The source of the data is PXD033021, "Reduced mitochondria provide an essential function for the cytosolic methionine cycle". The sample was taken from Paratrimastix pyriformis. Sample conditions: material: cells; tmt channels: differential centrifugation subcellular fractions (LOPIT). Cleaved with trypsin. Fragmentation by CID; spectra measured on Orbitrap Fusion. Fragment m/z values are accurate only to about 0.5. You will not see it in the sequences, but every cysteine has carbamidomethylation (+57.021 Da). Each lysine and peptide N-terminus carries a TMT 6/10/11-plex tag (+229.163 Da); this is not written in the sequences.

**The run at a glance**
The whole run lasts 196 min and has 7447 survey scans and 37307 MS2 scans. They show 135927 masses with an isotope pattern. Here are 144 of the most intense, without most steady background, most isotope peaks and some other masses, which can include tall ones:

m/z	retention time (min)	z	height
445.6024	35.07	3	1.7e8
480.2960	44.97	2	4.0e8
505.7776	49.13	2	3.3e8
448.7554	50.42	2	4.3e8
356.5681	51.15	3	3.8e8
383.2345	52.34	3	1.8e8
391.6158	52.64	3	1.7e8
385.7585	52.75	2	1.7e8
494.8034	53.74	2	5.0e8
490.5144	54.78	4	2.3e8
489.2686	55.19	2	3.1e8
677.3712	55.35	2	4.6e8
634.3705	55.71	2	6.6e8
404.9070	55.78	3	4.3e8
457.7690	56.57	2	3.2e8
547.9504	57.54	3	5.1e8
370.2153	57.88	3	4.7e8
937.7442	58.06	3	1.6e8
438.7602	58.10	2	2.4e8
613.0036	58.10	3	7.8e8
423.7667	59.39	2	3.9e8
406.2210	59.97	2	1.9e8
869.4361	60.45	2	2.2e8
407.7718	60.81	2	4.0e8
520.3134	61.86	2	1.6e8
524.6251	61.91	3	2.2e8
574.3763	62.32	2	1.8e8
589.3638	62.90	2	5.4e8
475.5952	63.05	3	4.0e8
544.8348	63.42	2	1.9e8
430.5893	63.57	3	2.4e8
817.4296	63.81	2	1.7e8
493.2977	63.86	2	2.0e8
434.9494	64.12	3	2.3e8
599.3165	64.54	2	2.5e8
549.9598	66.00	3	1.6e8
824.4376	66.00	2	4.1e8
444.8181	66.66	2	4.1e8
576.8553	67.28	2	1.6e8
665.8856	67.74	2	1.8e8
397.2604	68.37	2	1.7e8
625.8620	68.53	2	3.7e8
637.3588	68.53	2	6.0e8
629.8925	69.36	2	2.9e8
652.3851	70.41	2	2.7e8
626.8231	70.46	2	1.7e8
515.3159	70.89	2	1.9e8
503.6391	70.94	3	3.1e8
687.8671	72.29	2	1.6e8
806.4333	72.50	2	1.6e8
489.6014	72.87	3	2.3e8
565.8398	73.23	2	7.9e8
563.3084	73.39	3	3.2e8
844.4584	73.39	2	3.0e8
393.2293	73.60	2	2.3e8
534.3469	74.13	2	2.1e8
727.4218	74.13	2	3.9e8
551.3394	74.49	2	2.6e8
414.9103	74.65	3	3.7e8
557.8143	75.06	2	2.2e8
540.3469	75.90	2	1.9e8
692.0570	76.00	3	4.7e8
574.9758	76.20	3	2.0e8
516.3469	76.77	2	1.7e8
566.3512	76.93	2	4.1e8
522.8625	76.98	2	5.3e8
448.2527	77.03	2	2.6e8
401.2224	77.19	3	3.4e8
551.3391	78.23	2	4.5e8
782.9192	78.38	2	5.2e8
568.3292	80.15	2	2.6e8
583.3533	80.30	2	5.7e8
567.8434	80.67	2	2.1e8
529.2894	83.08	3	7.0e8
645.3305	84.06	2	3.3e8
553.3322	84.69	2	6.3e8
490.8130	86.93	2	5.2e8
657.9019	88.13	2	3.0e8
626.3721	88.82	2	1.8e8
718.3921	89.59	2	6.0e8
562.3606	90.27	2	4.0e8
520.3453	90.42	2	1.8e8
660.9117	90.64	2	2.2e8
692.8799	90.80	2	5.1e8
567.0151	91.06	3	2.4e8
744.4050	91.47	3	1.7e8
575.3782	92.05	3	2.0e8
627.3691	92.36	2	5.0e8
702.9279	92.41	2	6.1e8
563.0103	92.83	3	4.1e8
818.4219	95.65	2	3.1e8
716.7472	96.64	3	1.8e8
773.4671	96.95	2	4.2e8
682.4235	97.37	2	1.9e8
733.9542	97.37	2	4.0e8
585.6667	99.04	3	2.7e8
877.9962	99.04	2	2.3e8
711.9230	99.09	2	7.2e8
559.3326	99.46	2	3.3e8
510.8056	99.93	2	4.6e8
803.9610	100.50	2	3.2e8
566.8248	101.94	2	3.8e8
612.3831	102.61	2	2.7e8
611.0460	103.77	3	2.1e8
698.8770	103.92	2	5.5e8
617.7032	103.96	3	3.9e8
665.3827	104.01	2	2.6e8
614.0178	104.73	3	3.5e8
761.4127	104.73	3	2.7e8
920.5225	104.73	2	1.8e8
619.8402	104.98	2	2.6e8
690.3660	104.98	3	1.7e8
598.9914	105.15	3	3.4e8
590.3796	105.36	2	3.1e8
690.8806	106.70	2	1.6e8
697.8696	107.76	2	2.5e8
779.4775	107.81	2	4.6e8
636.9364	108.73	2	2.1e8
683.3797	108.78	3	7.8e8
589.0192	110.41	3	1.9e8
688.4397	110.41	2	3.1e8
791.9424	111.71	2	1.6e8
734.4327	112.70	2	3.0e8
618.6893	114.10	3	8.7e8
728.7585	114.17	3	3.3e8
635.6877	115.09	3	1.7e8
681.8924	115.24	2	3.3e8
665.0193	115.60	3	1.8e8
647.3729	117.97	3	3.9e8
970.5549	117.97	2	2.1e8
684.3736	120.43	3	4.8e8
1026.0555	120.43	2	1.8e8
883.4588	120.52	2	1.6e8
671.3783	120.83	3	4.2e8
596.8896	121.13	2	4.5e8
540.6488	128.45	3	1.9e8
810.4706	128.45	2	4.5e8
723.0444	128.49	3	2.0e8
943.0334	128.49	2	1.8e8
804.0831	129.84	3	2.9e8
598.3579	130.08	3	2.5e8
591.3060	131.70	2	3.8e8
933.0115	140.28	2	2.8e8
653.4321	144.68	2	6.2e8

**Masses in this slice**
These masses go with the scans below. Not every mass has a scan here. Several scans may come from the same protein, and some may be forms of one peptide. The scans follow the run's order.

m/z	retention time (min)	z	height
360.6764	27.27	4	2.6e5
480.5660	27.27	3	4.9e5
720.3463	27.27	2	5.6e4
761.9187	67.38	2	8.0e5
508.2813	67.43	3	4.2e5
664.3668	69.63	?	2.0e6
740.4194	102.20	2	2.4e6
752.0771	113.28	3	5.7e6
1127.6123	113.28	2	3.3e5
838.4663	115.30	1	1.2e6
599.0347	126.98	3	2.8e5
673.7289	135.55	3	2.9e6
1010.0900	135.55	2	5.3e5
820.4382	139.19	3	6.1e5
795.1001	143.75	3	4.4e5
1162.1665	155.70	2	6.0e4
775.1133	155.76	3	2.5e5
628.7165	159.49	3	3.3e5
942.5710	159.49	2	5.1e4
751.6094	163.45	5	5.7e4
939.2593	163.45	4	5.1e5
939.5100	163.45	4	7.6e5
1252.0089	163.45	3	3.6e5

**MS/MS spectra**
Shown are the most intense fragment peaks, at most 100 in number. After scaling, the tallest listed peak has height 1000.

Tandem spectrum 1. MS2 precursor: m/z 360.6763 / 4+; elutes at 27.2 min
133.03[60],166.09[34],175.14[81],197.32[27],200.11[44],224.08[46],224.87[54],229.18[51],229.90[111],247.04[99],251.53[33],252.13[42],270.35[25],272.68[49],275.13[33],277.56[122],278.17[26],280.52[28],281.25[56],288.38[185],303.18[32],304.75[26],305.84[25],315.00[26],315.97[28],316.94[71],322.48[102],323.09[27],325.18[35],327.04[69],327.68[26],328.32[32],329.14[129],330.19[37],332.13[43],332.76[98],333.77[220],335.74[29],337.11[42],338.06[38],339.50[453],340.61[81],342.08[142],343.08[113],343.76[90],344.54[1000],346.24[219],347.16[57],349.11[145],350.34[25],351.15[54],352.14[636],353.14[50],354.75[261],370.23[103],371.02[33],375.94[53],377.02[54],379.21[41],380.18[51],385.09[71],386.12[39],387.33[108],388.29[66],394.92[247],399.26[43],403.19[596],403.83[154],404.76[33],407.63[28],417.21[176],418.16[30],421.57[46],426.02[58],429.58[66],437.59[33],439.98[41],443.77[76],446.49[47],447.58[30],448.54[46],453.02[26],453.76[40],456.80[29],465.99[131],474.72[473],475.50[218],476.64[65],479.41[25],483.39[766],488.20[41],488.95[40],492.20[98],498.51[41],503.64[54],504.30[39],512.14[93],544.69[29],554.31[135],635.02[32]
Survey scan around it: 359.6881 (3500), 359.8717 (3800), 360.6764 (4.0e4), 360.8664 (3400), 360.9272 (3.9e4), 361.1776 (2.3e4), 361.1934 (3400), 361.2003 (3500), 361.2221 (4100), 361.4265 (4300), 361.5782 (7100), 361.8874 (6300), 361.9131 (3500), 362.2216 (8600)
ID: NMCNHHEIR
P(correct): 99%
Not ruled out: none in contention
Protein: Importin subunit alpha (PAPYR_3162, A0ABQ8UMY3)
Peak labels:
175.14 y1 +R
288.38 y2 +I
554.31 y4 +HE
346.24 y5++ +H
403.19 y6++ +N
483.39 y7++ +C
344.54 b1 +N

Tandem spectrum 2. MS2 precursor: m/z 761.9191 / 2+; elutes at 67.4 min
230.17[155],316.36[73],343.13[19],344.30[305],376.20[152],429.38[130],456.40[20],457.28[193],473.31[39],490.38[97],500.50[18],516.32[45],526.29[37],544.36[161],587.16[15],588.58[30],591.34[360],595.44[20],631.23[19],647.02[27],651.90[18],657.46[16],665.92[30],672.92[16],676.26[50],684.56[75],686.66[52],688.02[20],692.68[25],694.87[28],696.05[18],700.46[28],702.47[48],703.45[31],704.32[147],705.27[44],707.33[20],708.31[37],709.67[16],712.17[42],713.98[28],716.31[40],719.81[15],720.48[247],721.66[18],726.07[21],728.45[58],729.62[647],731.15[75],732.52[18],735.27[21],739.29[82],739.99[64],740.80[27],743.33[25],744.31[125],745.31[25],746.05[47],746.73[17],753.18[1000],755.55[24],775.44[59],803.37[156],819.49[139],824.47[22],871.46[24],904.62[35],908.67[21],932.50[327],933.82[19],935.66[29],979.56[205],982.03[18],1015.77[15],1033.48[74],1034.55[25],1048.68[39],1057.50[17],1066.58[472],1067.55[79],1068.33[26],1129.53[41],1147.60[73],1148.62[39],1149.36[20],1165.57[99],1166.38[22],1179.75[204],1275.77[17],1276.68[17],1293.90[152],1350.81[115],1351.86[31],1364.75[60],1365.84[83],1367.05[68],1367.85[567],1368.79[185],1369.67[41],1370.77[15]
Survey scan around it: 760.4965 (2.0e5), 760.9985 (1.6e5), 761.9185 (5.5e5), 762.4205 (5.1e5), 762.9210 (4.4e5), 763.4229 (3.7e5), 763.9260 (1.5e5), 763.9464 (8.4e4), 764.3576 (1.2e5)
ID: NLSCVETNK
P(correct): 99%
Not ruled out: none in contention
Protein: Importin subunit alpha (PAPYR_3162, A0ABQ8UMY3)
Peak labels:
376.20 y1 +K
490.38 y2 +N
591.34 y3 +T
720.48 y4 +E
819.49 y5 +V
979.56 y6 +C
1066.58 y7 +S
1179.75 y8 +L
344.30 b1 +N
457.28 b2 +L
544.36 b3 +S
704.32 b4 +C
803.37 b5 +V
932.50 b6 +E
1033.48 b7 +T
1147.60 b8 +N
473.31 y2-NH3
702.47 y4-H2O
526.29 b3-H2O
1129.53 b8-H2O
316.36 a1
429.38 a2
516.32 a3
775.44 a5
753.18 prec-H2O++
705.27 b4 isotope
721.66 y4 isotope
1034.55 b7 isotope
1067.55 y7 isotope
1148.62 b8 isotope

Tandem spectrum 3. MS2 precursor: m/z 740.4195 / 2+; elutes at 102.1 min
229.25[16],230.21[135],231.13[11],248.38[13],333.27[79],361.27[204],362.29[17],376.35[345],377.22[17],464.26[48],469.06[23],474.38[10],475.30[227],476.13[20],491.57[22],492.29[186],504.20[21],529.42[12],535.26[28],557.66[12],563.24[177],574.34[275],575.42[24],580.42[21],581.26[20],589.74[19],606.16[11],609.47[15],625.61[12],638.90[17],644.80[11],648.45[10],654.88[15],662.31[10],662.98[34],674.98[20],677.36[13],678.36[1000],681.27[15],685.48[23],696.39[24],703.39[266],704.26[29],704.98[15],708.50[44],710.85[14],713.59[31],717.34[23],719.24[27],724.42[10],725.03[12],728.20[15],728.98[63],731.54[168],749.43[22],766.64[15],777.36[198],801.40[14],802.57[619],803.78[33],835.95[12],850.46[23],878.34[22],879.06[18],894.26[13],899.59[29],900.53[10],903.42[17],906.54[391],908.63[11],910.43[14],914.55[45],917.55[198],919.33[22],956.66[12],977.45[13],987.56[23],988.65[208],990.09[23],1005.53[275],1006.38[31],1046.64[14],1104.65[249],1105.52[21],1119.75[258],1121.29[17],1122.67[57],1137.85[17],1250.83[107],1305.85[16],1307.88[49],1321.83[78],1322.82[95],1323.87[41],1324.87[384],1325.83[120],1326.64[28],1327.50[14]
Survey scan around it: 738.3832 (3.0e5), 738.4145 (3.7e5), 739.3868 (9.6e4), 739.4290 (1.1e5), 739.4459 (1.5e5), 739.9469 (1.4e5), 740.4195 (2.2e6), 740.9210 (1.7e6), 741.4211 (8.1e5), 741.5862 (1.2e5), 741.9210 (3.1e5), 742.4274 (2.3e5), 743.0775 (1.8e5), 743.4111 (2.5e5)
ID: MMADVEVVK
P(correct): 99%
Not ruled out: none in contention
Protein: Importin subunit alpha (PAPYR_3162, A0ABQ8UMY3)
Peak labels:
376.35 y1 +K
475.30 y2 +V
574.34 y3 +V
703.39 y4 +E
802.57 y5 +V
917.55 y6 +D
988.65 y7 +A
1119.75 y8 +M
361.27 b1 +M
492.29 b2 +M
563.24 b3 +A
678.36 b4 +D
777.36 b5 +V
906.54 b6 +E
1005.53 b7 +V
1104.65 b8 +V
685.48 y4-H2O
899.59 y6-H2O
987.56 b7-H2O
333.27 a1
464.26 a2
535.26 a3
749.43 a5
731.54 prec-H2O++
362.29 b1 isotope
377.22 y1 isotope
476.13 y2 isotope
575.42 y3 isotope
704.26 y4 isotope
1006.38 b7 isotope
1105.52 b8 isotope

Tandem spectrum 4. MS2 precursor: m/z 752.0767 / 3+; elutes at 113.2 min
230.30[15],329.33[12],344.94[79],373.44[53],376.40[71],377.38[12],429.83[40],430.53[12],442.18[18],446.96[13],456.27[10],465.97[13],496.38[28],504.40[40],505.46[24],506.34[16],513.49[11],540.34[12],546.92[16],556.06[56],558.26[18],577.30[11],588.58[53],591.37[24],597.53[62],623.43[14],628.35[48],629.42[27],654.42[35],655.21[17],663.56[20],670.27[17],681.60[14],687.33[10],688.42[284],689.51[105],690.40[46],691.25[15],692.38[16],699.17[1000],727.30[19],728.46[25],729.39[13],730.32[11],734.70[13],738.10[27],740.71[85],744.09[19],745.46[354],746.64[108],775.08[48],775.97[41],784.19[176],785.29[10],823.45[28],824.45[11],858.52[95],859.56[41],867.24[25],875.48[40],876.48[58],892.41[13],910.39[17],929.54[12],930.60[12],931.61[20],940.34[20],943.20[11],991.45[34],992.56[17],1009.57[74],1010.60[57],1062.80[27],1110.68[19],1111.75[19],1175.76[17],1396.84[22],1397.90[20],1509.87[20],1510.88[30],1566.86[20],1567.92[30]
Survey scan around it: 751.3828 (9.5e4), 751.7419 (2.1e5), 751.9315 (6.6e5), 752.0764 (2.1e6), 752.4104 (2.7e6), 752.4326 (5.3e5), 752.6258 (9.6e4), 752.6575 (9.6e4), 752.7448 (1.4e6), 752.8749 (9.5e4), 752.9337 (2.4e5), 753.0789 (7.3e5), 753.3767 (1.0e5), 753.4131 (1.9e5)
ID: YIADMSVTTNALGPSQK
P(correct): 99%
Not ruled out: none in contention
Protein: Histidinol-phosphate aminotransferase (PAPYR_5272, A0ABQ8UK18)
Peak labels:
376.40 y1 +K
504.40 y2 +Q
591.37 y3 +S
688.42 y4 +P
344.94 y4++
745.46 y5 +G
373.44 y5++
858.52 y6 +L
429.83 y6++
823.45 b5
1009.57 b7 +SV
556.06 b8++ +T
663.56 b10++ +TN
1396.84 b11 +A
699.17 b11++
1509.87 b12 +L
1566.86 b13 +G
784.19 b13++
728.46 y5-NH3
991.45 b7-H2O
597.53 b9-H2O++
654.42 b10-H2O++
775.08 b13-H2O++
377.38 y1 isotope
689.51 y4 isotope
729.39 y5-NH3 isotope
746.64 y5 isotope
824.45 b5 isotope
859.56 y6 isotope
992.56 b7-H2O isotope
1010.60 b7 isotope
1397.90 b11 isotope

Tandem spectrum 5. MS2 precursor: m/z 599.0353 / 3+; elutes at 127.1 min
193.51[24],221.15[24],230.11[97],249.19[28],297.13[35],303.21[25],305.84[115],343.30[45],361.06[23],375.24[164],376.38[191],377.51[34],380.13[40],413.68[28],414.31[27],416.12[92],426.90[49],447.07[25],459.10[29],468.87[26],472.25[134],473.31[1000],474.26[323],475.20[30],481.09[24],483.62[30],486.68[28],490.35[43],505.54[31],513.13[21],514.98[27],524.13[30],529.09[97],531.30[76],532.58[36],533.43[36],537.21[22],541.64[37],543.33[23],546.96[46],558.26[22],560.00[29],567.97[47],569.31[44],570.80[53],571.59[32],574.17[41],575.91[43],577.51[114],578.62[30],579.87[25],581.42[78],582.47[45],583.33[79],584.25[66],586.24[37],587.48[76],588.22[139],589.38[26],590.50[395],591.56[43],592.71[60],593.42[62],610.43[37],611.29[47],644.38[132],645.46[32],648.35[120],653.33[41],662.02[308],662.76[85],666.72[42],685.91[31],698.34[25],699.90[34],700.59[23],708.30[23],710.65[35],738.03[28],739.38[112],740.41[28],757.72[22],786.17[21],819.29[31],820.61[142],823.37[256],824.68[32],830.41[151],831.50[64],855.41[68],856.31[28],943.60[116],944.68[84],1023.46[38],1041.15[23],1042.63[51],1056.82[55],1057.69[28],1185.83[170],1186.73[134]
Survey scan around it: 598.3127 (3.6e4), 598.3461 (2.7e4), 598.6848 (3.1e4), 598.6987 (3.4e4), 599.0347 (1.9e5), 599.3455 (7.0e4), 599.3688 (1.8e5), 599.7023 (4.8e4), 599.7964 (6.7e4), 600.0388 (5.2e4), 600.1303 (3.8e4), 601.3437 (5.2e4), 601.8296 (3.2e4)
ID: TSILWLLEHPK
P(correct): 99%
Not ruled out: none in contention
Protein: RRM domain-containing protein (PAPYR_1547, A0ABQ8UUV6)
Peak labels:
376.38 y1 +K
473.31 y2 +P
610.43 y3 +H
305.84 y3++
739.38 y4 +E
531.30 b3 +TSI
644.38 b4 +L
830.41 b5 +W
416.12 b5++
943.60 b6 +L
472.25 b6++
529.09 b7++ +L
1185.83 b8 +E
662.02 b9++ +H
303.21 a1
377.51 y1 isotope
474.26 y2 isotope
645.46 b4 isotope
740.41 y4 isotope
831.50 b5 isotope
944.68 b6 isotope
1186.73 b8 isotope

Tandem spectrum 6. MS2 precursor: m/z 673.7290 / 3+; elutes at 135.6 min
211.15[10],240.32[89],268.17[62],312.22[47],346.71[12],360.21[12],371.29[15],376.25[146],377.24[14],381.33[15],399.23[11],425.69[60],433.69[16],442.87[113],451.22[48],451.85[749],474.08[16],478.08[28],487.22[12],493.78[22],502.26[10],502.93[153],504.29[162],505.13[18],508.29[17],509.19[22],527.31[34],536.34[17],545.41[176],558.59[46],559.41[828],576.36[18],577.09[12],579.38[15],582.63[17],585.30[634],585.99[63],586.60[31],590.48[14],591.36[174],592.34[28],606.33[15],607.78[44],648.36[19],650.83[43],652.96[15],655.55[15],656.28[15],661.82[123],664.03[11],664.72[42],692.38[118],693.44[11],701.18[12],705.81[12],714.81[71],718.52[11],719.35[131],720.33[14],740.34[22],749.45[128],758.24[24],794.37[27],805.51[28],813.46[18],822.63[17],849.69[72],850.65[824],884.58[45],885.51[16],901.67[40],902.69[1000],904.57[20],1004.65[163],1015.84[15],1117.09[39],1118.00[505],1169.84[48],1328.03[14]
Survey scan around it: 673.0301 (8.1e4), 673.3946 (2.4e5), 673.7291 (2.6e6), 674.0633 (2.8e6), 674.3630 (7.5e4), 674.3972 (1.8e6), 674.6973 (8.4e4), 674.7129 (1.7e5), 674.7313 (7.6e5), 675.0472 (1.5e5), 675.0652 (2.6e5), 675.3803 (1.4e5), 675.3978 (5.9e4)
ID: FAASIMPGIPLTSQK
P(correct): 99%
Not ruled out: none in contention
Protein: Uncharacterized protein (PAPYR_7947, A0ABQ8UBR6)
Peak labels:
376.25 y1 +K
504.29 y2 +Q
591.36 y3 +S
692.38 y4 +T
805.51 y5 +L
902.69 y6 +P
451.85 y6++
1169.84 y9 +PGI
585.30 y9++
650.83 y10++ +M
719.35 b5
850.65 b6 +M
1004.65 b8 +PG
502.93 b8++
559.41 b9++ +I
607.78 b10++ +P
664.72 b11++ +L
714.81 b12++ +T
884.58 y6-H2O
493.78 b8-H2O++
749.45 b13-H2O++
505.13 y2 isotope
592.34 y3 isotope
693.44 y4 isotope
720.33 b5 isotope
885.51 y6-H2O isotope

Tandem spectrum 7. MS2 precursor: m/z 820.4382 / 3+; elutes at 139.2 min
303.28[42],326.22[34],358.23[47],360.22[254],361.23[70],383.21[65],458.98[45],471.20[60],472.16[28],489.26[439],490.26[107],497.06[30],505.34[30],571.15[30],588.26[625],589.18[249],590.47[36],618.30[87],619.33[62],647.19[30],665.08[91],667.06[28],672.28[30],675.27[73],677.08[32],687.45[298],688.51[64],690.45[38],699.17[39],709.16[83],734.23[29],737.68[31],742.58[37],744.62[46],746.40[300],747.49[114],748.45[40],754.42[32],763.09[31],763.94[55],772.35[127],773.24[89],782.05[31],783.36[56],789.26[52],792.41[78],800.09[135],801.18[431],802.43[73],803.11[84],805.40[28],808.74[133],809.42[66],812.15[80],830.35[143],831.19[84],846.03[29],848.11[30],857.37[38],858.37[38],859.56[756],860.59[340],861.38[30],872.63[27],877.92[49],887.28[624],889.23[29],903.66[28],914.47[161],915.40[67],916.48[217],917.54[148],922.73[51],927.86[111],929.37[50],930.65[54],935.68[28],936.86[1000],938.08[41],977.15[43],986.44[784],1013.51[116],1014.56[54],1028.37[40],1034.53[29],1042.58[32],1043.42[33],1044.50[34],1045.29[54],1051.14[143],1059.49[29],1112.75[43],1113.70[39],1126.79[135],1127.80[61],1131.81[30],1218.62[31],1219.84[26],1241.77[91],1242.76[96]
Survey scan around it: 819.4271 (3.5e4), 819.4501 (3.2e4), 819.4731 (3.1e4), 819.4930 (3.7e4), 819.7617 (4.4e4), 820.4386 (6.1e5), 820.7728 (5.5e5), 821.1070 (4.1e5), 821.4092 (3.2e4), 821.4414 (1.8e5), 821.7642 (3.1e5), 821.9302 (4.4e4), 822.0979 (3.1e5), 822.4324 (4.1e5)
ID: QFLGAIGPLDSSDELVVEGQR
P(correct): 99%
Not ruled out: none in contention
Protein: RRM domain-containing protein (PAPYR_1547, A0ABQ8UUV6)
Peak labels:
303.28 y2 +QR
360.22 y3 +G
489.26 y4 +E
588.26 y5 +V
687.45 y6 +V
929.37 y8 +EL
1044.50 y9 +D
1218.62 y11 +SS
772.35 y14++ +PLD
801.18 y15++ +G
358.23 b1 +Q
505.34 b2 +F
618.30 b3 +L
675.27 b4 +G
746.40 b5 +A
859.56 b6 +I
916.48 b7 +G
1013.51 b8 +P
1126.79 b9 +L
1241.77 b10 +D
665.08 b11++ +S
830.35 b14++ +SDE
887.28 b15++ +L
936.86 b16++ +V
986.44 b17++ +V
590.47 a3
361.23 y3 isotope
490.26 y4 isotope
589.18 y5 isotope
688.51 y6 isotope
747.49 b5 isotope
860.59 b6 isotope
917.54 b7 isotope
1014.56 b8 isotope
1127.80 b9 isotope

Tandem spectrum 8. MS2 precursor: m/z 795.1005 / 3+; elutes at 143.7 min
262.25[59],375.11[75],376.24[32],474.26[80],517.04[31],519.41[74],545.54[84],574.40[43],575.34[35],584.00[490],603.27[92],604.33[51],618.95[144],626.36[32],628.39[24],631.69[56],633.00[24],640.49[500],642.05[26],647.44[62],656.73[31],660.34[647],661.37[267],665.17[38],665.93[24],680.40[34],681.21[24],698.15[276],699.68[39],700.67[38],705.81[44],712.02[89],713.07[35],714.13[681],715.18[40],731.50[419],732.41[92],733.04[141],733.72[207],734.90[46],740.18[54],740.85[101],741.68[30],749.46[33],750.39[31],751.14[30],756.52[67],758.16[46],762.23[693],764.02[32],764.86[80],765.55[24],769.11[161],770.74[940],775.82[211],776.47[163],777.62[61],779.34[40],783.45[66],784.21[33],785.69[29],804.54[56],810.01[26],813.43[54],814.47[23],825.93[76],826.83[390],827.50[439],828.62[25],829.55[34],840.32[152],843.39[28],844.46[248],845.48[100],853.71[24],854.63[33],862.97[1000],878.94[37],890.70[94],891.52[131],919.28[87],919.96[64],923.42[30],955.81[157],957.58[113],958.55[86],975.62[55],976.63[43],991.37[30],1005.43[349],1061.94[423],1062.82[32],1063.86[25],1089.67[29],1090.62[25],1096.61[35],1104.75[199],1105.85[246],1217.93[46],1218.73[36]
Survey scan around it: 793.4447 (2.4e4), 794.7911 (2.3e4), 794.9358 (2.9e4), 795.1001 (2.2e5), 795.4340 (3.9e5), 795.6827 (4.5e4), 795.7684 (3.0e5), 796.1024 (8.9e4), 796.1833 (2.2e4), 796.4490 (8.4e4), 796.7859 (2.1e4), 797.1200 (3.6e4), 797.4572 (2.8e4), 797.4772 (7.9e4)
ID: EHAIENNEIFLLAGEVLSR
P(correct): 99%
Not ruled out: none in contention
Protein: Histone-lysine n (PAPYR_5604, A0ABQ8UJP2)
Peak labels:
262.25 y2 +SR
474.26 y4 +VL
603.27 y5 +E
660.34 y6 +G
731.50 y7 +A
844.46 y8 +L
957.58 y9 +L
1104.75 y10 +F
680.40 b4
923.42 b6 +EN
584.00 b8++ +NE
640.49 b9++ +I
714.13 b10++ +F
770.74 b11++ +L
826.83 b12++ +L
955.81 b15++ +AGE
1005.43 b16++ +V
1061.94 b17++ +L
661.37 y6 isotope
732.41 y7 isotope
845.48 y8 isotope
958.55 y9 isotope

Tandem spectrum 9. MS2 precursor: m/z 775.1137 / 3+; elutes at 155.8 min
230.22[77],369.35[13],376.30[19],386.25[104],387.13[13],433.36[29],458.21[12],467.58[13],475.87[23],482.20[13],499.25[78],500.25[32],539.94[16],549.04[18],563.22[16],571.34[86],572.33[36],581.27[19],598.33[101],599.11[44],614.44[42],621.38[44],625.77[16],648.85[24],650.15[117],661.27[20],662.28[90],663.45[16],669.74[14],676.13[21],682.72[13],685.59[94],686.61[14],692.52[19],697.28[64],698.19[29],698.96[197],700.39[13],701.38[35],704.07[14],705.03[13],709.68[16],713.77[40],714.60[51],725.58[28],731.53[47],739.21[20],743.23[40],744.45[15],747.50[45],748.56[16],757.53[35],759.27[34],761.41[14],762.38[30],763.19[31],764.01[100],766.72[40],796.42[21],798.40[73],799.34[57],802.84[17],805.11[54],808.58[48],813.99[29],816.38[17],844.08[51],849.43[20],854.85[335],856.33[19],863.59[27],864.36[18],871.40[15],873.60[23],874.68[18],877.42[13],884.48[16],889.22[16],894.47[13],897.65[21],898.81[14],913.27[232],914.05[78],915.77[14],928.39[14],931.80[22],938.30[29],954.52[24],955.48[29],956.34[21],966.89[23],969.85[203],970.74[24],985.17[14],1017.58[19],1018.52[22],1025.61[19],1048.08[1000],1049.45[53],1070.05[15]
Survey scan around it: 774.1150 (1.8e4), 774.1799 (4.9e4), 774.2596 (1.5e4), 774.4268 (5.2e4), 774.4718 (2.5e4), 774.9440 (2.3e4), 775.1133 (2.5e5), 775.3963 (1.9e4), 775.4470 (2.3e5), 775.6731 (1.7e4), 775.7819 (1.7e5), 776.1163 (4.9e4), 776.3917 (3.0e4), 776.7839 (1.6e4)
ID: EVIPFDSPLAAGVTVVIRPN
P(correct): 99%
Not ruled out: none in contention
Protein: Histidinol-phosphate aminotransferase (PAPYR_5272, A0ABQ8UK18)
Peak labels:
230.22 y2 +PN
386.25 y3 +R
499.25 y4 +I
598.33 y5 +V
798.40 y7 +TV
897.65 y8 +V
954.52 y9 +G
571.34 b3 +EVI
650.15 b10++
685.59 b11++ +A
913.27 b16++
969.85 b17++ +I
1048.08 b18++ +R
854.85 b15-H2O++
387.13 y3 isotope
500.25 y4 isotope
572.33 b3 isotope
898.81 y8 isotope

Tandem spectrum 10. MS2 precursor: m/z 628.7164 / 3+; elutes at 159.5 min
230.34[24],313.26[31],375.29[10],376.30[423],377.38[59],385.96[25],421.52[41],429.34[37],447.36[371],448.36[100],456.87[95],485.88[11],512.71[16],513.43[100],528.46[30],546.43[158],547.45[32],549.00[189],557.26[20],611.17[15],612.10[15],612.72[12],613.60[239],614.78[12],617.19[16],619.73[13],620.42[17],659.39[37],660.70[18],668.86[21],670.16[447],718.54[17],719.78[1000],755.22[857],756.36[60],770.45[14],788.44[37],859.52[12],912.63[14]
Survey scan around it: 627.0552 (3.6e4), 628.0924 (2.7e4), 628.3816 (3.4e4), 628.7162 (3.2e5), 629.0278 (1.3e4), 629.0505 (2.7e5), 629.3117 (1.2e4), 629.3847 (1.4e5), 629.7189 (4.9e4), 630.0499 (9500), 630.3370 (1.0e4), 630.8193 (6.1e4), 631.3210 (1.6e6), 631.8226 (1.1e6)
ID: NAAAAAAAALAELVAK
P(correct): 99%
Not ruled out: none in contention
Protein: RRM domain-containing protein (PAPYR_1547, A0ABQ8UUV6)
Peak labels:
376.30 y1 +K
447.36 y2 +A
546.43 y3 +V
659.39 y4 +L
788.44 y5 +E
557.26 b4
456.87 b9++
613.60 b12++ +LAE
670.16 b13++ +L
719.78 b14++ +V
755.22 b15++ +A
429.34 y2-H2O
528.46 y3-H2O
513.43 b10++ or y8-H2O++
549.00 b11++ or y9-H2O++
377.38 y1 isotope
448.36 y2 isotope
547.45 y3 isotope

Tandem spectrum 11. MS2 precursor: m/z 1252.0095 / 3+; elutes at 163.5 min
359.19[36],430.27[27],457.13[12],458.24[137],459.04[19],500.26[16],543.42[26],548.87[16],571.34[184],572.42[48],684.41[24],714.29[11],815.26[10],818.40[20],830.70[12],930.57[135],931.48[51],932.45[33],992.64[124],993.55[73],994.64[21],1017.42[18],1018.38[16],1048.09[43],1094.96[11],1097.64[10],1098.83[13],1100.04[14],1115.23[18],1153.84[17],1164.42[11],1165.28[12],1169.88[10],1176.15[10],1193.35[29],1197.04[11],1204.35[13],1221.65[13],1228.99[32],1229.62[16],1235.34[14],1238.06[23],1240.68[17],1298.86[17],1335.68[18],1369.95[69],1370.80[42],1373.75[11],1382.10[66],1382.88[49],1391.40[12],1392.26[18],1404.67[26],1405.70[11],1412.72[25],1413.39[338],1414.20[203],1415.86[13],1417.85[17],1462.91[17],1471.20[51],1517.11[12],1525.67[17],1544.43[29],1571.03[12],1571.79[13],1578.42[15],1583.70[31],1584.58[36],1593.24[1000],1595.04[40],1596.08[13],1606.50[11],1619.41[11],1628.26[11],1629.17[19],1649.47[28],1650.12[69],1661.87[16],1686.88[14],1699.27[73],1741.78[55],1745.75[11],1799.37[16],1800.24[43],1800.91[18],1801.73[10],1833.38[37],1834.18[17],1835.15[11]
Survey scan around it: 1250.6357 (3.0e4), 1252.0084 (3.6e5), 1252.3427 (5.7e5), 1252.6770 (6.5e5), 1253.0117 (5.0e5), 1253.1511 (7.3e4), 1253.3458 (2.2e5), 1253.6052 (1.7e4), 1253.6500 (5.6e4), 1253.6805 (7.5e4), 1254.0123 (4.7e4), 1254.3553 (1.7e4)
ID: EVIPFDSPLAAGVTVVIRPNSPTGDFMTLPEVR
P(correct): 99%
Not ruled out: none in contention
Protein: Histidinol-phosphate aminotransferase (PAPYR_5272, A0ABQ8UK18)
Peak labels:
992.64 y8
1193.35 y22++
1412.72 y27++
359.19 b1 +E
458.24 b2 +V
571.34 b3 +I
930.57 b6 +PFD
1048.09 b18++
430.27 a2
543.42 a3
572.42 b3 isotope
931.48 b6 isotope
993.55 y8 isotope

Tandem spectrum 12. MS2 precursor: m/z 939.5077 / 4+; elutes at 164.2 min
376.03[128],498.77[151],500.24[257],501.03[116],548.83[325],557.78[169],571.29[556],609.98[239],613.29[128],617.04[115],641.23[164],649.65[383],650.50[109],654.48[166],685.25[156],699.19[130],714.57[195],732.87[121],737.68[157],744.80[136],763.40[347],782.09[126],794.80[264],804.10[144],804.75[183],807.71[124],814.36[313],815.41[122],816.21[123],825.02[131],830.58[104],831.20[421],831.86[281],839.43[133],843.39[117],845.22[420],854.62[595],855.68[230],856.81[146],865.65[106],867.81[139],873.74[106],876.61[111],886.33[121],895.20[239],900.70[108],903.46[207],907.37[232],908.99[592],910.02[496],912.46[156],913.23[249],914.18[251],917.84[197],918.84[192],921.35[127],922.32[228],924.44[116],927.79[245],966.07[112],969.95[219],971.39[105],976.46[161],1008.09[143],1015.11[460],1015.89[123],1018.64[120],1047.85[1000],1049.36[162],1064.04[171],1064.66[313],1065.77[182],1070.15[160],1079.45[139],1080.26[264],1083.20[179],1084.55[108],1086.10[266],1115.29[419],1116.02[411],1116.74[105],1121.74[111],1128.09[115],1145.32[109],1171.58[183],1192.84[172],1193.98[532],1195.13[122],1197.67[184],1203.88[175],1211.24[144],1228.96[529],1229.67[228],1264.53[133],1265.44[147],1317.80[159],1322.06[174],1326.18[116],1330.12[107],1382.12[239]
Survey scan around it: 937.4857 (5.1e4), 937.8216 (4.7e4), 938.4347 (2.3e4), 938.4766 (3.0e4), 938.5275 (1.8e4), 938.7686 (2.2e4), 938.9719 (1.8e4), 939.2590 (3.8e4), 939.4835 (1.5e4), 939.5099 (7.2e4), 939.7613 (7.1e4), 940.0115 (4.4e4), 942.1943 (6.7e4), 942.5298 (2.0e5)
ID: EVIPFDSPLAAGVTVVIRPNSPTGDFMTLPEVR with an M+1 precursor
P(correct): 95%
Not ruled out: none in contention
Protein: Histidinol-phosphate aminotransferase (PAPYR_5272, A0ABQ8UK18)
Peak labels:
500.24 y4
613.29 y5 +L
845.22 y7 +MT
1265.44 y11
908.99 y16++
1015.11 y18++ +VI
1064.66 y19++ +V
1115.29 y20++ +T
1228.96 y23++ +AGV
571.29 b3 +EVI
1047.85 b18++
912.46 b6-H2O
913.23 b16++ or y26+++

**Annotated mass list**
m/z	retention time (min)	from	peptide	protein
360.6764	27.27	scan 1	NMCNHHEIR	Importin subunit alpha (A0ABQ8UMY3)
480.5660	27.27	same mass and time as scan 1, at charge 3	NMCNHHEIR	Importin subunit alpha (A0ABQ8UMY3)
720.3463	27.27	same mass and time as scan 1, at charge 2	NMCNHHEIR	Importin subunit alpha (A0ABQ8UMY3)
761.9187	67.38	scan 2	NLSCVETNK	Importin subunit alpha (A0ABQ8UMY3)
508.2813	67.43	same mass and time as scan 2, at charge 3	NLSCVETNK	Importin subunit alpha (A0ABQ8UMY3)
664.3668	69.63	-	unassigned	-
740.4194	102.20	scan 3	MMADVEVVK	Importin subunit alpha (A0ABQ8UMY3)
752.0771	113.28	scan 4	YIADMSVTTNALGPSQK	Histidinol-phosphate aminotransferase (A0ABQ8UK18)
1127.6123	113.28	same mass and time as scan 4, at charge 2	YIADMSVTTNALGPSQK	Histidinol-phosphate aminotransferase (A0ABQ8UK18)
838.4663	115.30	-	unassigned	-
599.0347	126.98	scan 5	TSILWLLEHPK	RRM domain-containing protein (A0ABQ8UUV6)
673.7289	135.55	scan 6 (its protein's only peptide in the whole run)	FAASIMPGIPLTSQK	Uncharacterized protein (A0ABQ8UBR6) (rests on one peptide)
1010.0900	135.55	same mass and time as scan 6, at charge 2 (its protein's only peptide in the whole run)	FAASIMPGIPLTSQK	Uncharacterized protein (A0ABQ8UBR6) (rests on one peptide)
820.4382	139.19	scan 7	QFLGAIGPLDSSDELVVEGQR	RRM domain-containing protein (A0ABQ8UUV6)
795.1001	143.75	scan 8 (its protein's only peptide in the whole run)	EHAIENNEIFLLAGEVLSR	Histone-lysine n (A0ABQ8UJP2) (rests on one peptide)
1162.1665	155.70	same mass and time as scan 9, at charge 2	EVIPFDSPLAAGVTVVIRPN	Histidinol-phosphate aminotransferase (A0ABQ8UK18)
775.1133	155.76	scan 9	EVIPFDSPLAAGVTVVIRPN	Histidinol-phosphate aminotransferase (A0ABQ8UK18)
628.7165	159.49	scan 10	NAAAAAAAALAELVAK	RRM domain-containing protein (A0ABQ8UUV6)
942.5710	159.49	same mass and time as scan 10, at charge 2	NAAAAAAAALAELVAK	RRM domain-containing protein (A0ABQ8UUV6)
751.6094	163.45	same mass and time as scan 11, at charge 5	EVIPFDSPLAAGVTVVIRPNSPTGDFMTLPEVR	Histidinol-phosphate aminotransferase (A0ABQ8UK18)
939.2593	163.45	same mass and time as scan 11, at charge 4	EVIPFDSPLAAGVTVVIRPNSPTGDFMTLPEVR	Histidinol-phosphate aminotransferase (A0ABQ8UK18)
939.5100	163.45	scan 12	EVIPFDSPLAAGVTVVIRPNSPTGDFMTLPEVR with an M+1 precursor	Histidinol-phosphate aminotransferase (A0ABQ8UK18)
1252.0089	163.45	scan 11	EVIPFDSPLAAGVTVVIRPNSPTGDFMTLPEVR	Histidinol-phosphate aminotransferase (A0ABQ8UK18)

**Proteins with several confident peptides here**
- Scans 1, 2 and 3: 3 peptides of Importin subunit alpha (PAPYR_3162, A0ABQ8UMY3). These scans cover residues 311-319, 386-394 and 447-455 of its 513 residues.
- Scans 4, 9, 11 and 12: 3 peptides of Histidinol-phosphate aminotransferase (PAPYR_5272, A0ABQ8UK18). These scans cover residues 24-40 and 123-155 of its 370 residues.
- Scans 5, 7 and 10: 3 peptides of RRM domain-containing protein (PAPYR_1547, A0ABQ8UUV6). These scans cover residues 24-44, 116-131 and 637-647 of its 736 residues.